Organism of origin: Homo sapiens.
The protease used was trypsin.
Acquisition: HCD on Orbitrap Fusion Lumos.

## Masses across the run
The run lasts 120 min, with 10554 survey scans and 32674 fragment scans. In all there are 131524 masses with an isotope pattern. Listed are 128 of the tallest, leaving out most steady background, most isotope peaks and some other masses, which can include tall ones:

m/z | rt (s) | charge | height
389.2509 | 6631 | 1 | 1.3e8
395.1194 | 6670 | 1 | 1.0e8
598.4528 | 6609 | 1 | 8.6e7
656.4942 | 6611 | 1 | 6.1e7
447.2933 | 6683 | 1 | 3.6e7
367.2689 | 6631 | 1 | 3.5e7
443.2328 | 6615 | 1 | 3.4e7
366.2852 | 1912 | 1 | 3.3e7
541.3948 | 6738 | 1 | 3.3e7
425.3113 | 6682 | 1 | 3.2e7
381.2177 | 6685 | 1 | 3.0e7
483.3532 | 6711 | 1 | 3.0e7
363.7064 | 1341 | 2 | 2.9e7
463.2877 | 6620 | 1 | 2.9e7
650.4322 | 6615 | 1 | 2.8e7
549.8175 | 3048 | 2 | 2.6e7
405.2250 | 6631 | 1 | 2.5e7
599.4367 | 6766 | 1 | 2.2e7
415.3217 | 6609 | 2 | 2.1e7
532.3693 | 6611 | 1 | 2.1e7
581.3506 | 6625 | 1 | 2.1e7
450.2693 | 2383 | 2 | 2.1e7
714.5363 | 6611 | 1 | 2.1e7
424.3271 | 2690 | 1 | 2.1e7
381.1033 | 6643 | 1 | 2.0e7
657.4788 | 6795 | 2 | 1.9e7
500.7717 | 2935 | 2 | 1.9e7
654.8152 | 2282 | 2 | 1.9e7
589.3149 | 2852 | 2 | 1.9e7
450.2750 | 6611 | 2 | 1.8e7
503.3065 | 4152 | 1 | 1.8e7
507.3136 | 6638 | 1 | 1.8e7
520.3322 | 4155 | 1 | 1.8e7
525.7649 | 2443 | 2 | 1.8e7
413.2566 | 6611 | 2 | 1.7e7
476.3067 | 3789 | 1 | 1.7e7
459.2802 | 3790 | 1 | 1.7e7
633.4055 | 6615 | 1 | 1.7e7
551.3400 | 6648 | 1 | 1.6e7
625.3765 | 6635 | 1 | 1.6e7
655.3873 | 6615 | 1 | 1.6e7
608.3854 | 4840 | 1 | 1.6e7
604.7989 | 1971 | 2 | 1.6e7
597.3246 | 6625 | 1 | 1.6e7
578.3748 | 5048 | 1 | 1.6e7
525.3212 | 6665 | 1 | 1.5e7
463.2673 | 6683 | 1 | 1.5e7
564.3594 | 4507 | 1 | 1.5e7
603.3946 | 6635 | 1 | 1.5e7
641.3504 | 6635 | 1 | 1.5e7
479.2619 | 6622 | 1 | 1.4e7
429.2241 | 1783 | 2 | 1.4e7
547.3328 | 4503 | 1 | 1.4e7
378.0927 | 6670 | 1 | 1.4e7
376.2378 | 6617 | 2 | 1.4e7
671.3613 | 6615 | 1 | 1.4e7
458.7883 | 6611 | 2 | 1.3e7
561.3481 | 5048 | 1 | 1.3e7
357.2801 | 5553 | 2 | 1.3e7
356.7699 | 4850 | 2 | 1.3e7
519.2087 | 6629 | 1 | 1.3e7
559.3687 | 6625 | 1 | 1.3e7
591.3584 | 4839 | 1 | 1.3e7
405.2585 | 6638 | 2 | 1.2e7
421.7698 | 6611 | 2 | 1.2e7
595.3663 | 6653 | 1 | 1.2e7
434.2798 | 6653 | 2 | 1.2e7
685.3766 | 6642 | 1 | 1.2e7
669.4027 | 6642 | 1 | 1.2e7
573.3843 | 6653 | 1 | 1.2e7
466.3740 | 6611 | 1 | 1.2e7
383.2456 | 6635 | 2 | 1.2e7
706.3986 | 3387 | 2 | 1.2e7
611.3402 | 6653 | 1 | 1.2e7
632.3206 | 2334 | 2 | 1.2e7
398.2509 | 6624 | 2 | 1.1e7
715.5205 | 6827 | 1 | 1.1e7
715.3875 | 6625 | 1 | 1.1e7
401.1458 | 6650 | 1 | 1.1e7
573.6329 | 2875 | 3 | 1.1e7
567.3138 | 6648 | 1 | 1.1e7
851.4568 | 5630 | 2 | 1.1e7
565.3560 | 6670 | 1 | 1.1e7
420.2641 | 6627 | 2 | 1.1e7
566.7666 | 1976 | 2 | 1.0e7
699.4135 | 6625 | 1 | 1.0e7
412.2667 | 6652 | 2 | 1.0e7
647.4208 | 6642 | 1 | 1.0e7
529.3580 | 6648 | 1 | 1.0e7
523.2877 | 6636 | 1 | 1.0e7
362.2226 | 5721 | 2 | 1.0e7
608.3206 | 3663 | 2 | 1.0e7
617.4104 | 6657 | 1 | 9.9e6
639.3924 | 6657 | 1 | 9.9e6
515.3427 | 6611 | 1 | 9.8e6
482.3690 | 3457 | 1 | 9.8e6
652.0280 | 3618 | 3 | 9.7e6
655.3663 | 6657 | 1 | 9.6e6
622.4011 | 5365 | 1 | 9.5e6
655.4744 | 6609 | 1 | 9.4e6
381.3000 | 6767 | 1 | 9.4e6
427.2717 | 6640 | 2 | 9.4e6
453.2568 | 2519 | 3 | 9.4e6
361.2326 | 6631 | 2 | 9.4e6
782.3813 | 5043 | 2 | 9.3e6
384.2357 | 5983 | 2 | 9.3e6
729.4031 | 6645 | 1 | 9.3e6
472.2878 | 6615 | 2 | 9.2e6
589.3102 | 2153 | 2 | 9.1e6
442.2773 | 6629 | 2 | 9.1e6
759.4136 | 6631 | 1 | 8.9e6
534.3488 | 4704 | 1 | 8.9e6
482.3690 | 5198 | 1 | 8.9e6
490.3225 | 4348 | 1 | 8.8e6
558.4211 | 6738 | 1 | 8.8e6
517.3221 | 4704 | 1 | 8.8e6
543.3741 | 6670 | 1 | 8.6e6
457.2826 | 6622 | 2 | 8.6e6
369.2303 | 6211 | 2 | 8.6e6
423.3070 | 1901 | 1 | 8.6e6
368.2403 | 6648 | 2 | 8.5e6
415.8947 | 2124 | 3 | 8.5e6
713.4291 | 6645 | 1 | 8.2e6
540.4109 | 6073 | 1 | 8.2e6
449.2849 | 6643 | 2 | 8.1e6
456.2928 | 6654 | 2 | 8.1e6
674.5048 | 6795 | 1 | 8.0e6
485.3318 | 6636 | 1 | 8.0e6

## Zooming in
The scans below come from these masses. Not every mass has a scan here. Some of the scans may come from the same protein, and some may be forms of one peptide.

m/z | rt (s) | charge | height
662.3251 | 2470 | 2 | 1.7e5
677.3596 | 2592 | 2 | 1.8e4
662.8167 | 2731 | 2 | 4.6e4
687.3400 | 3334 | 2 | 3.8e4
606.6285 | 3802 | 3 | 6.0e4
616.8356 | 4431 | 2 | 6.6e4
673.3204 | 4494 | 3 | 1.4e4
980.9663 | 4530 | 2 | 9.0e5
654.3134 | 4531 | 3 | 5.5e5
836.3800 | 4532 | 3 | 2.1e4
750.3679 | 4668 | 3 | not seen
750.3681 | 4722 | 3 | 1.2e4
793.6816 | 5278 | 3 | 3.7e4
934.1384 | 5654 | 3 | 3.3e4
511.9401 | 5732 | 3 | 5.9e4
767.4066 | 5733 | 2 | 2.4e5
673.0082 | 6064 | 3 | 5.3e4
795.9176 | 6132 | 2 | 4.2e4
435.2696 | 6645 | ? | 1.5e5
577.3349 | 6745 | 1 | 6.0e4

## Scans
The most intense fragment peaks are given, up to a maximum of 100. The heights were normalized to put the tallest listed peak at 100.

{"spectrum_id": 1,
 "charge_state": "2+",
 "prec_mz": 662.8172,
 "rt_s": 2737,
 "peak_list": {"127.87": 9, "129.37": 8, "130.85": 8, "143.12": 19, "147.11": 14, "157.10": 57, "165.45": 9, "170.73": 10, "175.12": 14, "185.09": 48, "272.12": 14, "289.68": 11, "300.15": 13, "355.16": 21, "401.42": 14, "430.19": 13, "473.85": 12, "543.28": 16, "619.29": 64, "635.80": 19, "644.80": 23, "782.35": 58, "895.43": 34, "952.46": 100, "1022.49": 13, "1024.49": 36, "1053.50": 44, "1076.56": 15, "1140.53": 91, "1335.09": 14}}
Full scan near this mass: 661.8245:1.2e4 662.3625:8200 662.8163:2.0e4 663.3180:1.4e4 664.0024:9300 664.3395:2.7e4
Possible peptides: {"SPSTGLYDN[Deamidated]LEK": "90%"}
Source protein: NAD-dependent protein deacetylase sirtuin-2 (SIRT2, Q8IXJ6)
Ion assignments: y(1) +K at 147.11, y(5) at 619.29, y(6) +Y at 782.35, y(7) +L at 895.43, y(8) +G at 952.46, y(9) +T at 1053.50, y(10) +S at 1140.53, b(2) +SP at 185.09, b(3) +S at 272.12, b(5) +TG at 430.19, b(6) +L at 543.28, b(4)-H2O at 355.16, a(2) at 157.10

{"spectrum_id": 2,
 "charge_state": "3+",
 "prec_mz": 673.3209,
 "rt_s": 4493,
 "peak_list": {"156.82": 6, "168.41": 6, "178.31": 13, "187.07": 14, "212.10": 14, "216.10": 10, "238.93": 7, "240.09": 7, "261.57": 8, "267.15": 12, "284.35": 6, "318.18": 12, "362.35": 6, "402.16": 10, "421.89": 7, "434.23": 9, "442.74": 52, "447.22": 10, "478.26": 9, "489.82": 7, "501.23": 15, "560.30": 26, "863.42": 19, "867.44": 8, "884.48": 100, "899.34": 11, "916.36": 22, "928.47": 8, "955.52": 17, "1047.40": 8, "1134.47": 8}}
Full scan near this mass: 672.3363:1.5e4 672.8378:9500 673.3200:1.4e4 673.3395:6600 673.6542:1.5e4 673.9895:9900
Possible peptides: {"DATNVGDEGGFAPNILENK[Carbamidomethyl]": "25%", "DATNVGDEGGFAPNILE[Carbamidomethyl]NK": "5%", "another sequence or form": "70%"}
These differ only in where the modification sits.
Source protein: Alpha-enolase (ENO1, P06733), if the peptide is right
Ion assignments (first sequence): y(2) +NK[Carbamidomethyl] at 318.18, y(3) +E at 447.22, y(4) +L at 560.30, y(7) +PNI at 884.48, y(7)²⁺ at 442.74, y(8) +A at 955.52, y(8)²⁺ at 478.26, b(2) +DA at 187.07, b(4) +TN at 402.16, b(5) +V at 501.23, b(10) at 916.36, b(12) +FA at 1134.47, y(7)-NH3²⁺ at 434.23, b(10)-NH3 at 899.34, internal PN at 212.10, internal TN at 216.10

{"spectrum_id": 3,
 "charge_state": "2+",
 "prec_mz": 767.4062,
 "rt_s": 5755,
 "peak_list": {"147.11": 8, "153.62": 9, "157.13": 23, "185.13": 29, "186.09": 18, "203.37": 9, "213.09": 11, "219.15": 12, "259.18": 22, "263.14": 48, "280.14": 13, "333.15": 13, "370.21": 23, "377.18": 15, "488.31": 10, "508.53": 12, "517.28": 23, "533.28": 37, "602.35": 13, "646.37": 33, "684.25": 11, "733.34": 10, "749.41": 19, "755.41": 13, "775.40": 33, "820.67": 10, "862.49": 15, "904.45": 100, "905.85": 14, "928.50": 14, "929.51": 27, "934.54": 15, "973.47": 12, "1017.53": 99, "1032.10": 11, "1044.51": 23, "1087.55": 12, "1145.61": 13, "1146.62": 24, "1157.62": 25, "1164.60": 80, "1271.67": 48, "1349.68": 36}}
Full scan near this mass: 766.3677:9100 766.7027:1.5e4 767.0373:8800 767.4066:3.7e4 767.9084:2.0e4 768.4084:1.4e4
Possible peptides: {"LAGQFLEELRNPF": "99%"}
Source protein: Myelin-oligodendrocyte glycoprotein (MOG, Q16653)
Ion assignments: y(2) +PF at 263.14, y(3) +N at 377.18, y(4) +R at 533.28, y(5) +L at 646.37, y(6) +E at 775.40, y(7) +E at 904.45, y(8) +L at 1017.53, y(9) +F at 1164.60, y(11) +GQ at 1349.68, b(2) +LA at 185.13, b(4) +GQ at 370.21, b(5) +F at 517.28, b(10) at 1157.62, b(11) +N at 1271.67, a(2) at 157.13, internal GQ at 186.09, internal GQF at 333.15

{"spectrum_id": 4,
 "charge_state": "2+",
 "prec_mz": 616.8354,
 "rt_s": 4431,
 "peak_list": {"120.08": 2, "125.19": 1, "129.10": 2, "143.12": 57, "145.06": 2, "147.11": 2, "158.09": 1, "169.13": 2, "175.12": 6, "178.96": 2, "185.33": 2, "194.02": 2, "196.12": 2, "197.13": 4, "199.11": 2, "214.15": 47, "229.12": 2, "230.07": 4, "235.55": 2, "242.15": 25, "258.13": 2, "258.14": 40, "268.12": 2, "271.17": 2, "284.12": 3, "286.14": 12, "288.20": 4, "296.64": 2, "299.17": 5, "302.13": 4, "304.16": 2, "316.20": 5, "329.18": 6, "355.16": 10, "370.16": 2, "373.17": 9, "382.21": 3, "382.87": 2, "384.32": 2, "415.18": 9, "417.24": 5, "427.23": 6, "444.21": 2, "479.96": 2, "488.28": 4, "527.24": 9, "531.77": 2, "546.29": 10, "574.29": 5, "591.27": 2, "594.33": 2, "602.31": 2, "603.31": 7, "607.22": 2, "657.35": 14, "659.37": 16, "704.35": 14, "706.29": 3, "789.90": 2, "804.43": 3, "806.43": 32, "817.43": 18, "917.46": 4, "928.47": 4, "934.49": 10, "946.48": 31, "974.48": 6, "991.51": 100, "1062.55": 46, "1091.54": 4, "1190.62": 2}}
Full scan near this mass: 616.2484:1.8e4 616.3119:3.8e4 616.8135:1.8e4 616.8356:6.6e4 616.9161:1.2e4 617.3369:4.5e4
Possible peptides: {"[Carbamidomethyl]-LAGQFLEELR": "85%", "another sequence or form": "15%"}
Source protein: Myelin-oligodendrocyte glycoprotein (MOG, Q16653)
Ion assignments: y(1) +R at 175.12, y(2) +L at 288.20, y(3) +E at 417.24, y(4) +E at 546.29, y(5) +L at 659.37, y(6) +F at 806.43, y(7) +Q at 934.49, y(8) +G at 991.51, y(9) +A at 1062.55, y(9)²⁺ at 531.77, b(2) +[Carbamidomethyl]-LA at 242.15, b(3) +G at 299.17, b(4) +Q at 427.23, b(5) +F at 574.29, y(1)-NH3 at 158.09, y(7)-NH3 at 917.46, y(8)-NH3 at 974.48, a(1) at 143.12, a(2) at 214.15, a(3) at 271.17, imm F at 120.08

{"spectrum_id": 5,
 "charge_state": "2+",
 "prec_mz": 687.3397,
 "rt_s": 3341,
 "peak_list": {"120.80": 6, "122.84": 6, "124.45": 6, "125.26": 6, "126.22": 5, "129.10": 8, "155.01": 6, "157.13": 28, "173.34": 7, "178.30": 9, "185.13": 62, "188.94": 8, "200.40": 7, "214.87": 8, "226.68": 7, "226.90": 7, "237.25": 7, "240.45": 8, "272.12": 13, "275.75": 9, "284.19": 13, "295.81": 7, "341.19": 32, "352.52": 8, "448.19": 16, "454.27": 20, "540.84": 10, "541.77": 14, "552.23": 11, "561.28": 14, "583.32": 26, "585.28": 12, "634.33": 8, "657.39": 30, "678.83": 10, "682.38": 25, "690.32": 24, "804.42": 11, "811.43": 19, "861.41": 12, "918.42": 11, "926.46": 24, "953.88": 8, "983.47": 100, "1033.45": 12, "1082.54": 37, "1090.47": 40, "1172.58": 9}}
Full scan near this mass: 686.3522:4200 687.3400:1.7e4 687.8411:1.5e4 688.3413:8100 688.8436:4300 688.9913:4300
Possible peptides: {"ALVGDEVELP[Oxidation]C[Carbamidomethyl]R": "75%", "another sequence or form": "25%"}
Source protein: Myelin-oligodendrocyte glycoprotein (MOG, Q16653), if the peptide is right
Ion assignments: y(3) +P[Oxidation]C[Carbamidomethyl]R at 448.19, y(4) +L at 561.28, y(5) +E at 690.32, y(7) +EV at 918.42, y(8) +D at 1033.45, y(9) +G at 1090.47, b(2) +AL at 185.13, b(3) +V at 284.19, b(6) +GDE at 585.28, a(2) at 157.13, internal VGD at 272.12

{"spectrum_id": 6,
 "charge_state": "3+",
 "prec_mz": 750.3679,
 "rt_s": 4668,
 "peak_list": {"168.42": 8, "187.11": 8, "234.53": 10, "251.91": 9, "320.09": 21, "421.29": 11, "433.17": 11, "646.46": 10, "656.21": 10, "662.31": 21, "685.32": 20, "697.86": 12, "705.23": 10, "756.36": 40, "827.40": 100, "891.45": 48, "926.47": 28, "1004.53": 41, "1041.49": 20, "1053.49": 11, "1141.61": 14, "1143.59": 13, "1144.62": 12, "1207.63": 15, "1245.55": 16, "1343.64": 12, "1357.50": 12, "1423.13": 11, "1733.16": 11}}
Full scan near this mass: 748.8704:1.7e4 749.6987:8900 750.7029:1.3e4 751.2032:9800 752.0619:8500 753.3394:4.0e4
Possible peptides: unidentified

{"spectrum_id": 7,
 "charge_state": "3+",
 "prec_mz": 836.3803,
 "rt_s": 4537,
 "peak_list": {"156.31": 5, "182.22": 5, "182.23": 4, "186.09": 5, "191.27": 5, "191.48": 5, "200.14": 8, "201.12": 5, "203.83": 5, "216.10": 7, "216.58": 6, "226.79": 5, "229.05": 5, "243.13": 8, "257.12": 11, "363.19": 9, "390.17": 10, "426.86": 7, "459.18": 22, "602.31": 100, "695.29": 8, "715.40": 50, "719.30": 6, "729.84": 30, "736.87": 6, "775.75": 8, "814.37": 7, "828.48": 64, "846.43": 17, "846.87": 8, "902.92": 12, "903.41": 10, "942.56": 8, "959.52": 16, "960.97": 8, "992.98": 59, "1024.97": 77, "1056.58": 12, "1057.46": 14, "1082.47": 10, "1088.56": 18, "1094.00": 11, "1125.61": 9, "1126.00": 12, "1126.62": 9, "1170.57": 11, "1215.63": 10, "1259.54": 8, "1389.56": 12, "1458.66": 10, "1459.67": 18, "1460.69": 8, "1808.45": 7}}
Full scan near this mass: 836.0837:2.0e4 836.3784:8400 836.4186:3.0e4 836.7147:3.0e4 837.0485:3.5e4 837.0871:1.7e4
Possible peptides: {"AGQSDPFLGMIM[Dioxidation]GLGGGM[Oxidation]DFDSKK": "25%", "AGQSDPFLGM[Dioxidation]IMGLGGGM[Oxidation]DFDSKK": "10%", "another sequence or form": "65%"}
These differ only in where the modification sits.
Source protein: NAD-dependent protein deacetylase sirtuin-2 (SIRT2, Q8IXJ6), if the peptide is right
Ion assignments (first sequence): y(10) at 1057.46, y(17)²⁺ at 902.92, y(19)²⁺ +PF at 1024.97, y(20)²⁺ +D at 1082.47, y(21)²⁺ +S at 1126.00, b(3) +AGQ at 257.12, b(5) +SD at 459.18, y(19)-CH4SO²⁺ at 992.98, y(21)-CH4SO²⁺ at 1094.00

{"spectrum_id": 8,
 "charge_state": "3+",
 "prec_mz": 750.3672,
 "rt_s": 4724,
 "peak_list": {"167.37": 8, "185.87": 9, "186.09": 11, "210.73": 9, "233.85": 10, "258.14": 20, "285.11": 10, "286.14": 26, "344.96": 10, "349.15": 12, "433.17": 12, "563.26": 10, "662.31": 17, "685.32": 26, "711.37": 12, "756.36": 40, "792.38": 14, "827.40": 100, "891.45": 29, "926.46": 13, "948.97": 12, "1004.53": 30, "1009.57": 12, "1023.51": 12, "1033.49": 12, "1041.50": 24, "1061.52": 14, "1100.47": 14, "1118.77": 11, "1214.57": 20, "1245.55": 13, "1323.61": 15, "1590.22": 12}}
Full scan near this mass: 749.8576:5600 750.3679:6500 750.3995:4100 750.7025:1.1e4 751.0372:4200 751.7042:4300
Possible peptides: {"[Carbamidomethyl]-AGYTDKVVIGM[Oxidation]DVAASEFFR": "70%", "another sequence or form": "30%"}
Source protein: Alpha-enolase (ENO1, P06733), if the peptide is right
Ion assignments: y(5) at 685.32, y(6) +A at 756.36, y(7) +A at 827.40, y(8) +V at 926.46, y(9) +D at 1041.50, y(11) +GM[Oxidation] at 1245.55, b(2) +[Carbamidomethyl]-AG at 186.09, b(3) +Y at 349.15, b(7) at 792.38, b(8) +V at 891.45, b(9) +I at 1004.53, b(12) +GM[Oxidation]D at 1323.61, b(12)²⁺ at 662.31, y(18)-H2O²⁺ at 1023.51, internal DVA at 286.14, internal IGM[Oxidation]D at 433.17

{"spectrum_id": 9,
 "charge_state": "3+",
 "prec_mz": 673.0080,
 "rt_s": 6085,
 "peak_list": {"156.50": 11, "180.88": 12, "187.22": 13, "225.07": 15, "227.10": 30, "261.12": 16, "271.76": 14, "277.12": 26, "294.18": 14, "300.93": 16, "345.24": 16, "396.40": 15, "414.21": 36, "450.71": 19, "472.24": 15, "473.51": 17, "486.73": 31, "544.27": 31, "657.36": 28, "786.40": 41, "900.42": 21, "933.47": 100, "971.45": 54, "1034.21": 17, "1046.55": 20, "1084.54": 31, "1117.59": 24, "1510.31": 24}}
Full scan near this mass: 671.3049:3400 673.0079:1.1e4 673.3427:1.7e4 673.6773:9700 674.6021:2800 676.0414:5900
Possible peptides: {"YHLPYPEAIFEISYFK": "99%"}
Source protein: NAD-dependent protein deacetylase sirtuin-2 (SIRT2, Q8IXJ6)
Ion assignments: y(2) +FK at 294.18, y(4) +SY at 544.27, y(5) +I at 657.36, y(6) +E at 786.40, y(7) +F at 933.47, y(8) +I at 1046.55, y(9) +A at 1117.59, b(3) +YHL at 414.21, b(7) at 900.42, b(7)²⁺ at 450.71, b(8) +A at 971.45, b(9) +I at 1084.54, internal PE at 227.10, internal PY at 261.12, internal FE at 277.12

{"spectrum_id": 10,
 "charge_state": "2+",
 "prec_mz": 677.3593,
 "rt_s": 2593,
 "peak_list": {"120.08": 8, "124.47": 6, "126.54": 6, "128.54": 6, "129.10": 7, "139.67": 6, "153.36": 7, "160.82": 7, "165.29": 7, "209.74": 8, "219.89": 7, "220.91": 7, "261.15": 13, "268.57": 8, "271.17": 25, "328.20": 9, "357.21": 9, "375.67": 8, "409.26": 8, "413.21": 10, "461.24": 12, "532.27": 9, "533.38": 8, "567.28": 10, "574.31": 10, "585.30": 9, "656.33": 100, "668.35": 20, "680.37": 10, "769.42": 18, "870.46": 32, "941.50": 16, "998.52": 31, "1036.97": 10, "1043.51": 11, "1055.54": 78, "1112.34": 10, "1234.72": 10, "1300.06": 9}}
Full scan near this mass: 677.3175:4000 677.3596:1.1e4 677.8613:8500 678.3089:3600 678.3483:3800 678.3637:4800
Possible peptides: {"AGGIGGATIPESAPR": "90%"}
Source protein: Proline-rich protein 36 (PRR36, Q9H6K5)
Ion assignments: y(6) at 656.33, y(7) +I at 769.42, y(8) +T at 870.46, y(9) +A at 941.50, y(10) +G at 998.52, y(11) +G at 1055.54, b(6) at 413.21, b(8) +AT at 585.30, b(8)-H2O at 567.28, b(9)-H2O at 680.37, prec-H2O²⁺ at 668.35

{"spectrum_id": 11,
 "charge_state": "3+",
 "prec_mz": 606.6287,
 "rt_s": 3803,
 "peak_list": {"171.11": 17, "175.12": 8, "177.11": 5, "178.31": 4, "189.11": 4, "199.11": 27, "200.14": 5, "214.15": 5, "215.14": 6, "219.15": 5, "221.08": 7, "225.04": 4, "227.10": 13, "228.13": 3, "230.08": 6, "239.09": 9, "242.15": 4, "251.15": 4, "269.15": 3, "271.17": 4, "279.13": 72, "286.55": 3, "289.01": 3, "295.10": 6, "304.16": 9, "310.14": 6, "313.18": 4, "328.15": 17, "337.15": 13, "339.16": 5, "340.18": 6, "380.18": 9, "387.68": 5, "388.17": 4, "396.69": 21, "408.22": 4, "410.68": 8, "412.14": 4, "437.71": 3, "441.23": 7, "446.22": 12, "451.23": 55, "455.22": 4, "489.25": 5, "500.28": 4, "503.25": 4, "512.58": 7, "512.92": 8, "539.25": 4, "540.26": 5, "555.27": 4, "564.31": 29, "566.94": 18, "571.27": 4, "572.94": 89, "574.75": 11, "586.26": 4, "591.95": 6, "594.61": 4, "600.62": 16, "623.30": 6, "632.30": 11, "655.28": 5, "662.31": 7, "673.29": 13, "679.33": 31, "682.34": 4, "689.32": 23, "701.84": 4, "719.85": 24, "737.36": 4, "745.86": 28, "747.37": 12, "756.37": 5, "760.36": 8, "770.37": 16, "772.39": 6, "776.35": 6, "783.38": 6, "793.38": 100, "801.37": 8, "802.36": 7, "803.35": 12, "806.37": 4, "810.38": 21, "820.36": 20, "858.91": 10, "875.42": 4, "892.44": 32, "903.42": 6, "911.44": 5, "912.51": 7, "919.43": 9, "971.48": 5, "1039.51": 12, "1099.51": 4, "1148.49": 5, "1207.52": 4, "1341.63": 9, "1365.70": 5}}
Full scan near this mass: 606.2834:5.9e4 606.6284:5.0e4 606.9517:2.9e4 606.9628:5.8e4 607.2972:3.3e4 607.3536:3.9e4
Possible peptides: {"TPELNLDQFHDKTPY": "99%"}
Source protein: Calnexin (CANX, P27824)
Ion assignments: y(2) +PY at 279.13, y(3) +T at 380.18, y(5) +DK at 623.30, y(6) +H at 760.36, y(10)²⁺ at 632.30, y(11)²⁺ +N at 689.32, y(12)²⁺ +L at 745.86, y(13)²⁺ +E at 810.38, y(14)²⁺ +P at 858.91, y(14)³⁺ at 572.94, b(2) +TP at 199.11, b(3) +E at 328.15, b(4) +L at 441.23, b(5) +N at 555.27, b(7) +LD at 783.38, b(8) +Q at 911.44, b(12)²⁺ at 719.85, b(13)²⁺ +T at 770.37, y(13)-H2O²⁺ at 801.37, b(3)-H2O at 310.14, a(2) at 171.11, prec-H2O³⁺ at 600.62, internal PEL at 340.18, internal PELNLD at 682.34

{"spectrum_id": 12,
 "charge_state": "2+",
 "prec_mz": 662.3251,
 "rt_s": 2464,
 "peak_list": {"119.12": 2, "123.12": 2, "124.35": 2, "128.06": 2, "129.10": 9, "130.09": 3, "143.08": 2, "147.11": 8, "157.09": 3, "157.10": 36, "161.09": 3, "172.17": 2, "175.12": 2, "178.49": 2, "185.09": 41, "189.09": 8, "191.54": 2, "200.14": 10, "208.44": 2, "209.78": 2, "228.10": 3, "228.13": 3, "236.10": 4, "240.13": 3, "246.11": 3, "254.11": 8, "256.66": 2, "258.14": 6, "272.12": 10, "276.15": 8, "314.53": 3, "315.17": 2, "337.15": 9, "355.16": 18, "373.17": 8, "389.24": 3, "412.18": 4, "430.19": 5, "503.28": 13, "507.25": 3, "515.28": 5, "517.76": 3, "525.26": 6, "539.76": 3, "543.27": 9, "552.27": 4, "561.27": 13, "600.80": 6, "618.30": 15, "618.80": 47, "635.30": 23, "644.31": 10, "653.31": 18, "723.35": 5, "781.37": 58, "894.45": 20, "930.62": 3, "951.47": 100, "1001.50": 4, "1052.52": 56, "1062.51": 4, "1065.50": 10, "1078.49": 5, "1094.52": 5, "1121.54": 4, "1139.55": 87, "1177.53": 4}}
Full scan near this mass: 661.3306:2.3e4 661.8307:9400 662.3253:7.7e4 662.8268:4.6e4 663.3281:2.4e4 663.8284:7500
Against scan 1, this peptide measures about 0.98 Da lighter. The peaks in common include that scan's b(2), b(3), b(5), b(6) and y(1). Shifted by that mass: scan 1's y(5) to 618.30, y(6) to 781.37, y(7) to 894.45, y(8) to 951.47, y(9) to 1052.52.
Possible peptides: {"SPSTGLYDNLEK": "99%"}
Source protein: NAD-dependent protein deacetylase sirtuin-2 (SIRT2, Q8IXJ6)
Ion assignments: y(1) +K at 147.11, y(2) +E at 276.15, y(3) +L at 389.24, y(4) +N at 503.28, y(5) +D at 618.30, y(6) +Y at 781.37, y(7) +L at 894.45, y(8) +G at 951.47, y(9) +T at 1052.52, y(10) +S at 1139.55, y(11)²⁺ +P at 618.80, b(2) +SP at 185.09, b(3) +S at 272.12, b(4) +T at 373.17, b(5) +G at 430.19, b(6) +L at 543.27, b(11) at 1177.53, y(1)-H2O at 129.10, y(1)-NH3 at 130.09, y(2)-H2O at 258.14, y(9)-H2O²⁺ at 517.76, y(10)-H2O at 1121.54, y(10)-H2O²⁺ at 561.27, b(3)-H2O at 254.11, b(4)-H2O at 355.16, b(5)-H2O at 412.18, b(6)-H2O at 525.26, a(2) at 157.10, a(6) at 515.28, prec-H2O²⁺ at 653.31, internal ST-CO at 161.09, internal ST at 189.09, internal NL-CO at 200.14, internal STG-H2O at 228.10, internal NL at 228.13, internal STG at 246.11

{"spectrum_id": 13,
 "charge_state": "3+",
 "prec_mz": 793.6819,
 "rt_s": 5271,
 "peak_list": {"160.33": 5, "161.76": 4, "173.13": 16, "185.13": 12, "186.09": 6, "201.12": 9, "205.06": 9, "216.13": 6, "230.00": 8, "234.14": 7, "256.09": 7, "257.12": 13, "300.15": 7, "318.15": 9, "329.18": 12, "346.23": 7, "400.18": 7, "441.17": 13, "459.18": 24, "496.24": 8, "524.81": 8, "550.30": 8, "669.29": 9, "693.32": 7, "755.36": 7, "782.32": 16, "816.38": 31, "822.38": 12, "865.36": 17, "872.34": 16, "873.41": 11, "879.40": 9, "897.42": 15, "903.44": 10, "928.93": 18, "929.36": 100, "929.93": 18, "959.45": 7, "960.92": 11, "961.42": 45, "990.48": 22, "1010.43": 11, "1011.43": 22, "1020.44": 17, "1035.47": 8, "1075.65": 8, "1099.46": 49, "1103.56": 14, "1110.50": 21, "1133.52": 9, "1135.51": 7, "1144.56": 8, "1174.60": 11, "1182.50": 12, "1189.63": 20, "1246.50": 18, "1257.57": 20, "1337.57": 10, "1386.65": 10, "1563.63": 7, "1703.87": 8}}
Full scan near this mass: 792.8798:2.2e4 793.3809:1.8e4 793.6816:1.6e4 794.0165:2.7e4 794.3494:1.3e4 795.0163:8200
Possible peptides: {"AGQSDPFLGM[Dioxidation]IMGLGGGM[Oxidation]DFDSK": "25%", "AGQSDPFLGMIM[Dioxidation]GLGGGM[Oxidation]DFDSK": "15%", "another sequence or form": "60%"}
These differ only in where the modification sits.
Source protein: NAD-dependent protein deacetylase sirtuin-2 (SIRT2, Q8IXJ6), if the peptide is right
Ion assignments (first sequence): y(2) +SK at 234.14, y(4) +FD at 496.24, y(8) at 872.34, y(9) +G at 929.36, y(11) +GL at 1099.46, y(15) at 1563.63, y(15)²⁺ at 782.32, y(18)²⁺ +PFL at 960.92, b(3) +AGQ at 257.12, b(5) +SD at 459.18, b(8) +PFL at 816.38, b(9) +G at 873.41, b(13) at 1337.57, y(2)-H2O at 216.13, y(9)-CH4SO at 865.36, y(11)-CH4SO at 1035.47, y(18)-CH4SO²⁺ at 928.93, b(5)-H2O at 441.17

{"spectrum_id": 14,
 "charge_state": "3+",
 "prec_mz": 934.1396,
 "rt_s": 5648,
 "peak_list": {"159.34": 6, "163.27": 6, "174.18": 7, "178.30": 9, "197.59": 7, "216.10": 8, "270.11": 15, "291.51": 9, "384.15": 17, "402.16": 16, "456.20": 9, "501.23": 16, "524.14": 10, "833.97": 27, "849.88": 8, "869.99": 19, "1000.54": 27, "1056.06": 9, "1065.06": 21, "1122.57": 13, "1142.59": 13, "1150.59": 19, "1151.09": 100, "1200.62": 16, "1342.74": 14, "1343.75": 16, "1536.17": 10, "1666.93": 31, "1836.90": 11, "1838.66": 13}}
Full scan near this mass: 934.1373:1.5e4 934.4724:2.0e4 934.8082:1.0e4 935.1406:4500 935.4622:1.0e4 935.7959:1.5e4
Possible peptides: {"DATNVGDEGGFAPNILENK[Carbamidomethyl]EGLELLK": "10%", "DATNVGDEGGFAPNILENKEGLE[Carbamidomethyl]LLK": "10%", "DATNVGDEGGFAPNILENKE[Carbamidomethyl]GLELLK": "10%", "DATNVGDEGGFAPNILE[Carbamidomethyl]NKEGLELLK": "10%", "another sequence or form": "60%"}
These differ only in where the modification sits.
Source protein: Alpha-enolase (ENO1, P06733), if the peptide is right
Ion assignments (first sequence): y(11) at 1342.74, y(14) +PNI at 1666.93, y(14)²⁺ at 833.97, y(21)²⁺ at 1150.59, b(4) at 402.16, b(5) +V at 501.23, y(19)-NH3²⁺ at 1056.06, b(3)-H2O at 270.11, b(4)-H2O at 384.15, y(11) isotope at 1343.75

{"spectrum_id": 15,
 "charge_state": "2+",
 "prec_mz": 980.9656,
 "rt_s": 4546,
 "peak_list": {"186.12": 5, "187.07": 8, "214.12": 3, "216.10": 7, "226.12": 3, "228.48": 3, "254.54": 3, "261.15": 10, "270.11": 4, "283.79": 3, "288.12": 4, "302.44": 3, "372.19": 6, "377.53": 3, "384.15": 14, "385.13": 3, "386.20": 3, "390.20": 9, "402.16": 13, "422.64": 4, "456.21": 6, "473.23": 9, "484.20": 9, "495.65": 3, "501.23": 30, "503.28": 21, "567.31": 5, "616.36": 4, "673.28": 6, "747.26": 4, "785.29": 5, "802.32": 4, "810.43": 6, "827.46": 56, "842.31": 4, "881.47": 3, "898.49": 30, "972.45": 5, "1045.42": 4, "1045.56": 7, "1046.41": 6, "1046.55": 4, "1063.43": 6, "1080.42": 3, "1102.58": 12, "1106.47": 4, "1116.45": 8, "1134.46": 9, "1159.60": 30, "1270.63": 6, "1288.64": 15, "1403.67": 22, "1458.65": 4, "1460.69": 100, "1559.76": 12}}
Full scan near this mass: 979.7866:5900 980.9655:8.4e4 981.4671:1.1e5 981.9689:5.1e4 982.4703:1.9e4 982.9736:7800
Possible peptides: {"DATNVGDEGGFAPNILENK": "99%"}
Source protein: Alpha-enolase (ENO1, P06733)
Ion assignments: y(2) +NK at 261.15, y(3) +E at 390.20, y(4) +L at 503.28, y(5) +I at 616.36, y(7) +PN at 827.46, y(8) +A at 898.49, y(9) +F at 1045.56, y(10) +G at 1102.58, y(11) +G at 1159.60, y(12) +E at 1288.64, y(13) +D at 1403.67, y(14) +G at 1460.69, y(15) +V at 1559.76, b(2) +DA at 187.07, b(3) +T at 288.12, b(4) +N at 402.16, b(5) +V at 501.23, b(7) +GD at 673.28, b(8) +E at 802.32, b(11) +GGF at 1063.43, b(12) +A at 1134.46, b(15) +PNI at 1458.65, y(3)-H2O at 372.19, y(7)-NH3 at 810.43, y(8)-NH3 at 881.47, y(12)-H2O at 1270.63, b(3)-H2O at 270.11, b(4)-H2O at 384.15, b(4)-NH3 at 385.13, b(5)-NH3 at 484.20, b(8)-NH3 at 785.29, b(9)-NH3 at 842.31, b(11)-H2O at 1045.42, b(11)-NH3 at 1046.41, b(12)-H2O at 1116.45, a(5) at 473.23, a(12) at 1106.47, prec-NH3²⁺ at 972.45, internal NV-CO at 186.12, internal NV at 214.12, internal TN at 216.10, internal PNILE at 567.31

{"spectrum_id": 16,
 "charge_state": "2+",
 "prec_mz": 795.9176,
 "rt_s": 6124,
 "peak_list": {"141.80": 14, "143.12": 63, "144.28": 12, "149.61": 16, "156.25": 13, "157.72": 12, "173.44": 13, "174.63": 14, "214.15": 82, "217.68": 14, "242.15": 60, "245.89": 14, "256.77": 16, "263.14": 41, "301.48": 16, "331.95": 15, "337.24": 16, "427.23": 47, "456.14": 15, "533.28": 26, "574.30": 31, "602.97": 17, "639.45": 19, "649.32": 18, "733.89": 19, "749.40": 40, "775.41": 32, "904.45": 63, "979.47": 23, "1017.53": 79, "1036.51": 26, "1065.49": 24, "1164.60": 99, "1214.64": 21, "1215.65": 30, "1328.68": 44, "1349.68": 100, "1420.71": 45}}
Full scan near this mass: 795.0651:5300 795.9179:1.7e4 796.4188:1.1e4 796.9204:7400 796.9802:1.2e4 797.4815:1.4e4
Relative to scan 3, the neutral mass is about 57.02 Da heavier. Shared peaks include scan 3's y(2), y(4), y(6), y(7), y(8), y(9) and y(11). Moved by the same mass: that scan's b(2) to 242.15, b(4) to 427.23, b(5) to 574.30, b(10) to 1214.64, b(11) to 1328.68.
Possible peptides: {"[Carbamidomethyl]-LAGQFLEELRNPF": "75%", "another sequence or form": "25%"}
Source protein: Myelin-oligodendrocyte glycoprotein (MOG, Q16653), if the peptide is right
Ion assignments: y(2) +PF at 263.14, y(4) +RN at 533.28, y(6) +EL at 775.41, y(7) +E at 904.45, y(8) +L at 1017.53, y(9) +F at 1164.60, y(11) +GQ at 1349.68, y(12) +A at 1420.71, b(2) +[Carbamidomethyl]-LA at 242.15, b(4) +GQ at 427.23, b(5) +F at 574.30, b(10) at 1214.64, b(11) +N at 1328.68, a(1) at 143.12, a(2) at 214.15, b(10) isotope at 1215.65

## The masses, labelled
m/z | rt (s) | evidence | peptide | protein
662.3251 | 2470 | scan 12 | SPSTGLYDNLEK | SIRT2
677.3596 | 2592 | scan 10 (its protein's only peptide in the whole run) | AGGIGGATIPESAPR | PRR36 (rests on one peptide)
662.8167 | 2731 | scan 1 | SPSTGLYDN[Deamidated]LEK | SIRT2
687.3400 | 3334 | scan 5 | ALVGDEVELP[Oxidation]C[Carbamidomethyl]R (uncertain) | MOG, if the peptide is right
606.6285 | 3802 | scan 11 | TPELNLDQFHDKTPY | CANX
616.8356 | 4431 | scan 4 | [Carbamidomethyl]-LAGQFLEELR | MOG
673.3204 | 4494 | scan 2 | DATNVGDEGGFAPNILENK[Carbamidomethyl] (only a guess) | ENO1, if the peptide is right
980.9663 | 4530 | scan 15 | DATNVGDEGGFAPNILENK | ENO1
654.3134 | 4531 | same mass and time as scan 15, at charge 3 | DATNVGDEGGFAPNILENK | ENO1
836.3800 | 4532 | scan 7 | AGQSDPFLGMIM[Dioxidation]GLGGGM[Oxidation]DFDSKK (only a guess) | SIRT2, if the peptide is right
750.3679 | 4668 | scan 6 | not assigned | -
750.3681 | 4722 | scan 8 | [Carbamidomethyl]-AGYTDKVVIGM[Oxidation]DVAASEFFR (uncertain) | ENO1, if the peptide is right
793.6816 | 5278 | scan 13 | AGQSDPFLGM[Dioxidation]IMGLGGGM[Oxidation]DFDSK (only a guess) | SIRT2, if the peptide is right
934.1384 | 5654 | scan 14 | DATNVGDEGGFAPNILENK[Carbamidomethyl]EGLELLK (only a guess) | ENO1, if the peptide is right
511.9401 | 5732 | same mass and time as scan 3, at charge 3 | LAGQFLEELRNPF | MOG
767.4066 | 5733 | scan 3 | LAGQFLEELRNPF | MOG
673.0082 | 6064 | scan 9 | YHLPYPEAIFEISYFK | SIRT2
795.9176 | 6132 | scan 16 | [Carbamidomethyl]-LAGQFLEELRNPF (uncertain) | MOG, if the peptide is right
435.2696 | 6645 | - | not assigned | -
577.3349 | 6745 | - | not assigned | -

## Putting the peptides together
- Scans 1, 9 and 12: 2 peptides of NAD-dependent protein deacetylase sirtuin-2 (SIRT2, Q8IXJ6). These scans cover residues 98-125 of its 389 residues. Scans 7 and 13 may belong here too.
- Scans 3 and 4: 2 peptides of Myelin-oligodendrocyte glycoprotein (MOG, Q16653). These scans cover residues 235-247 of its 247 residues. Scans 5 and 16 may belong here too.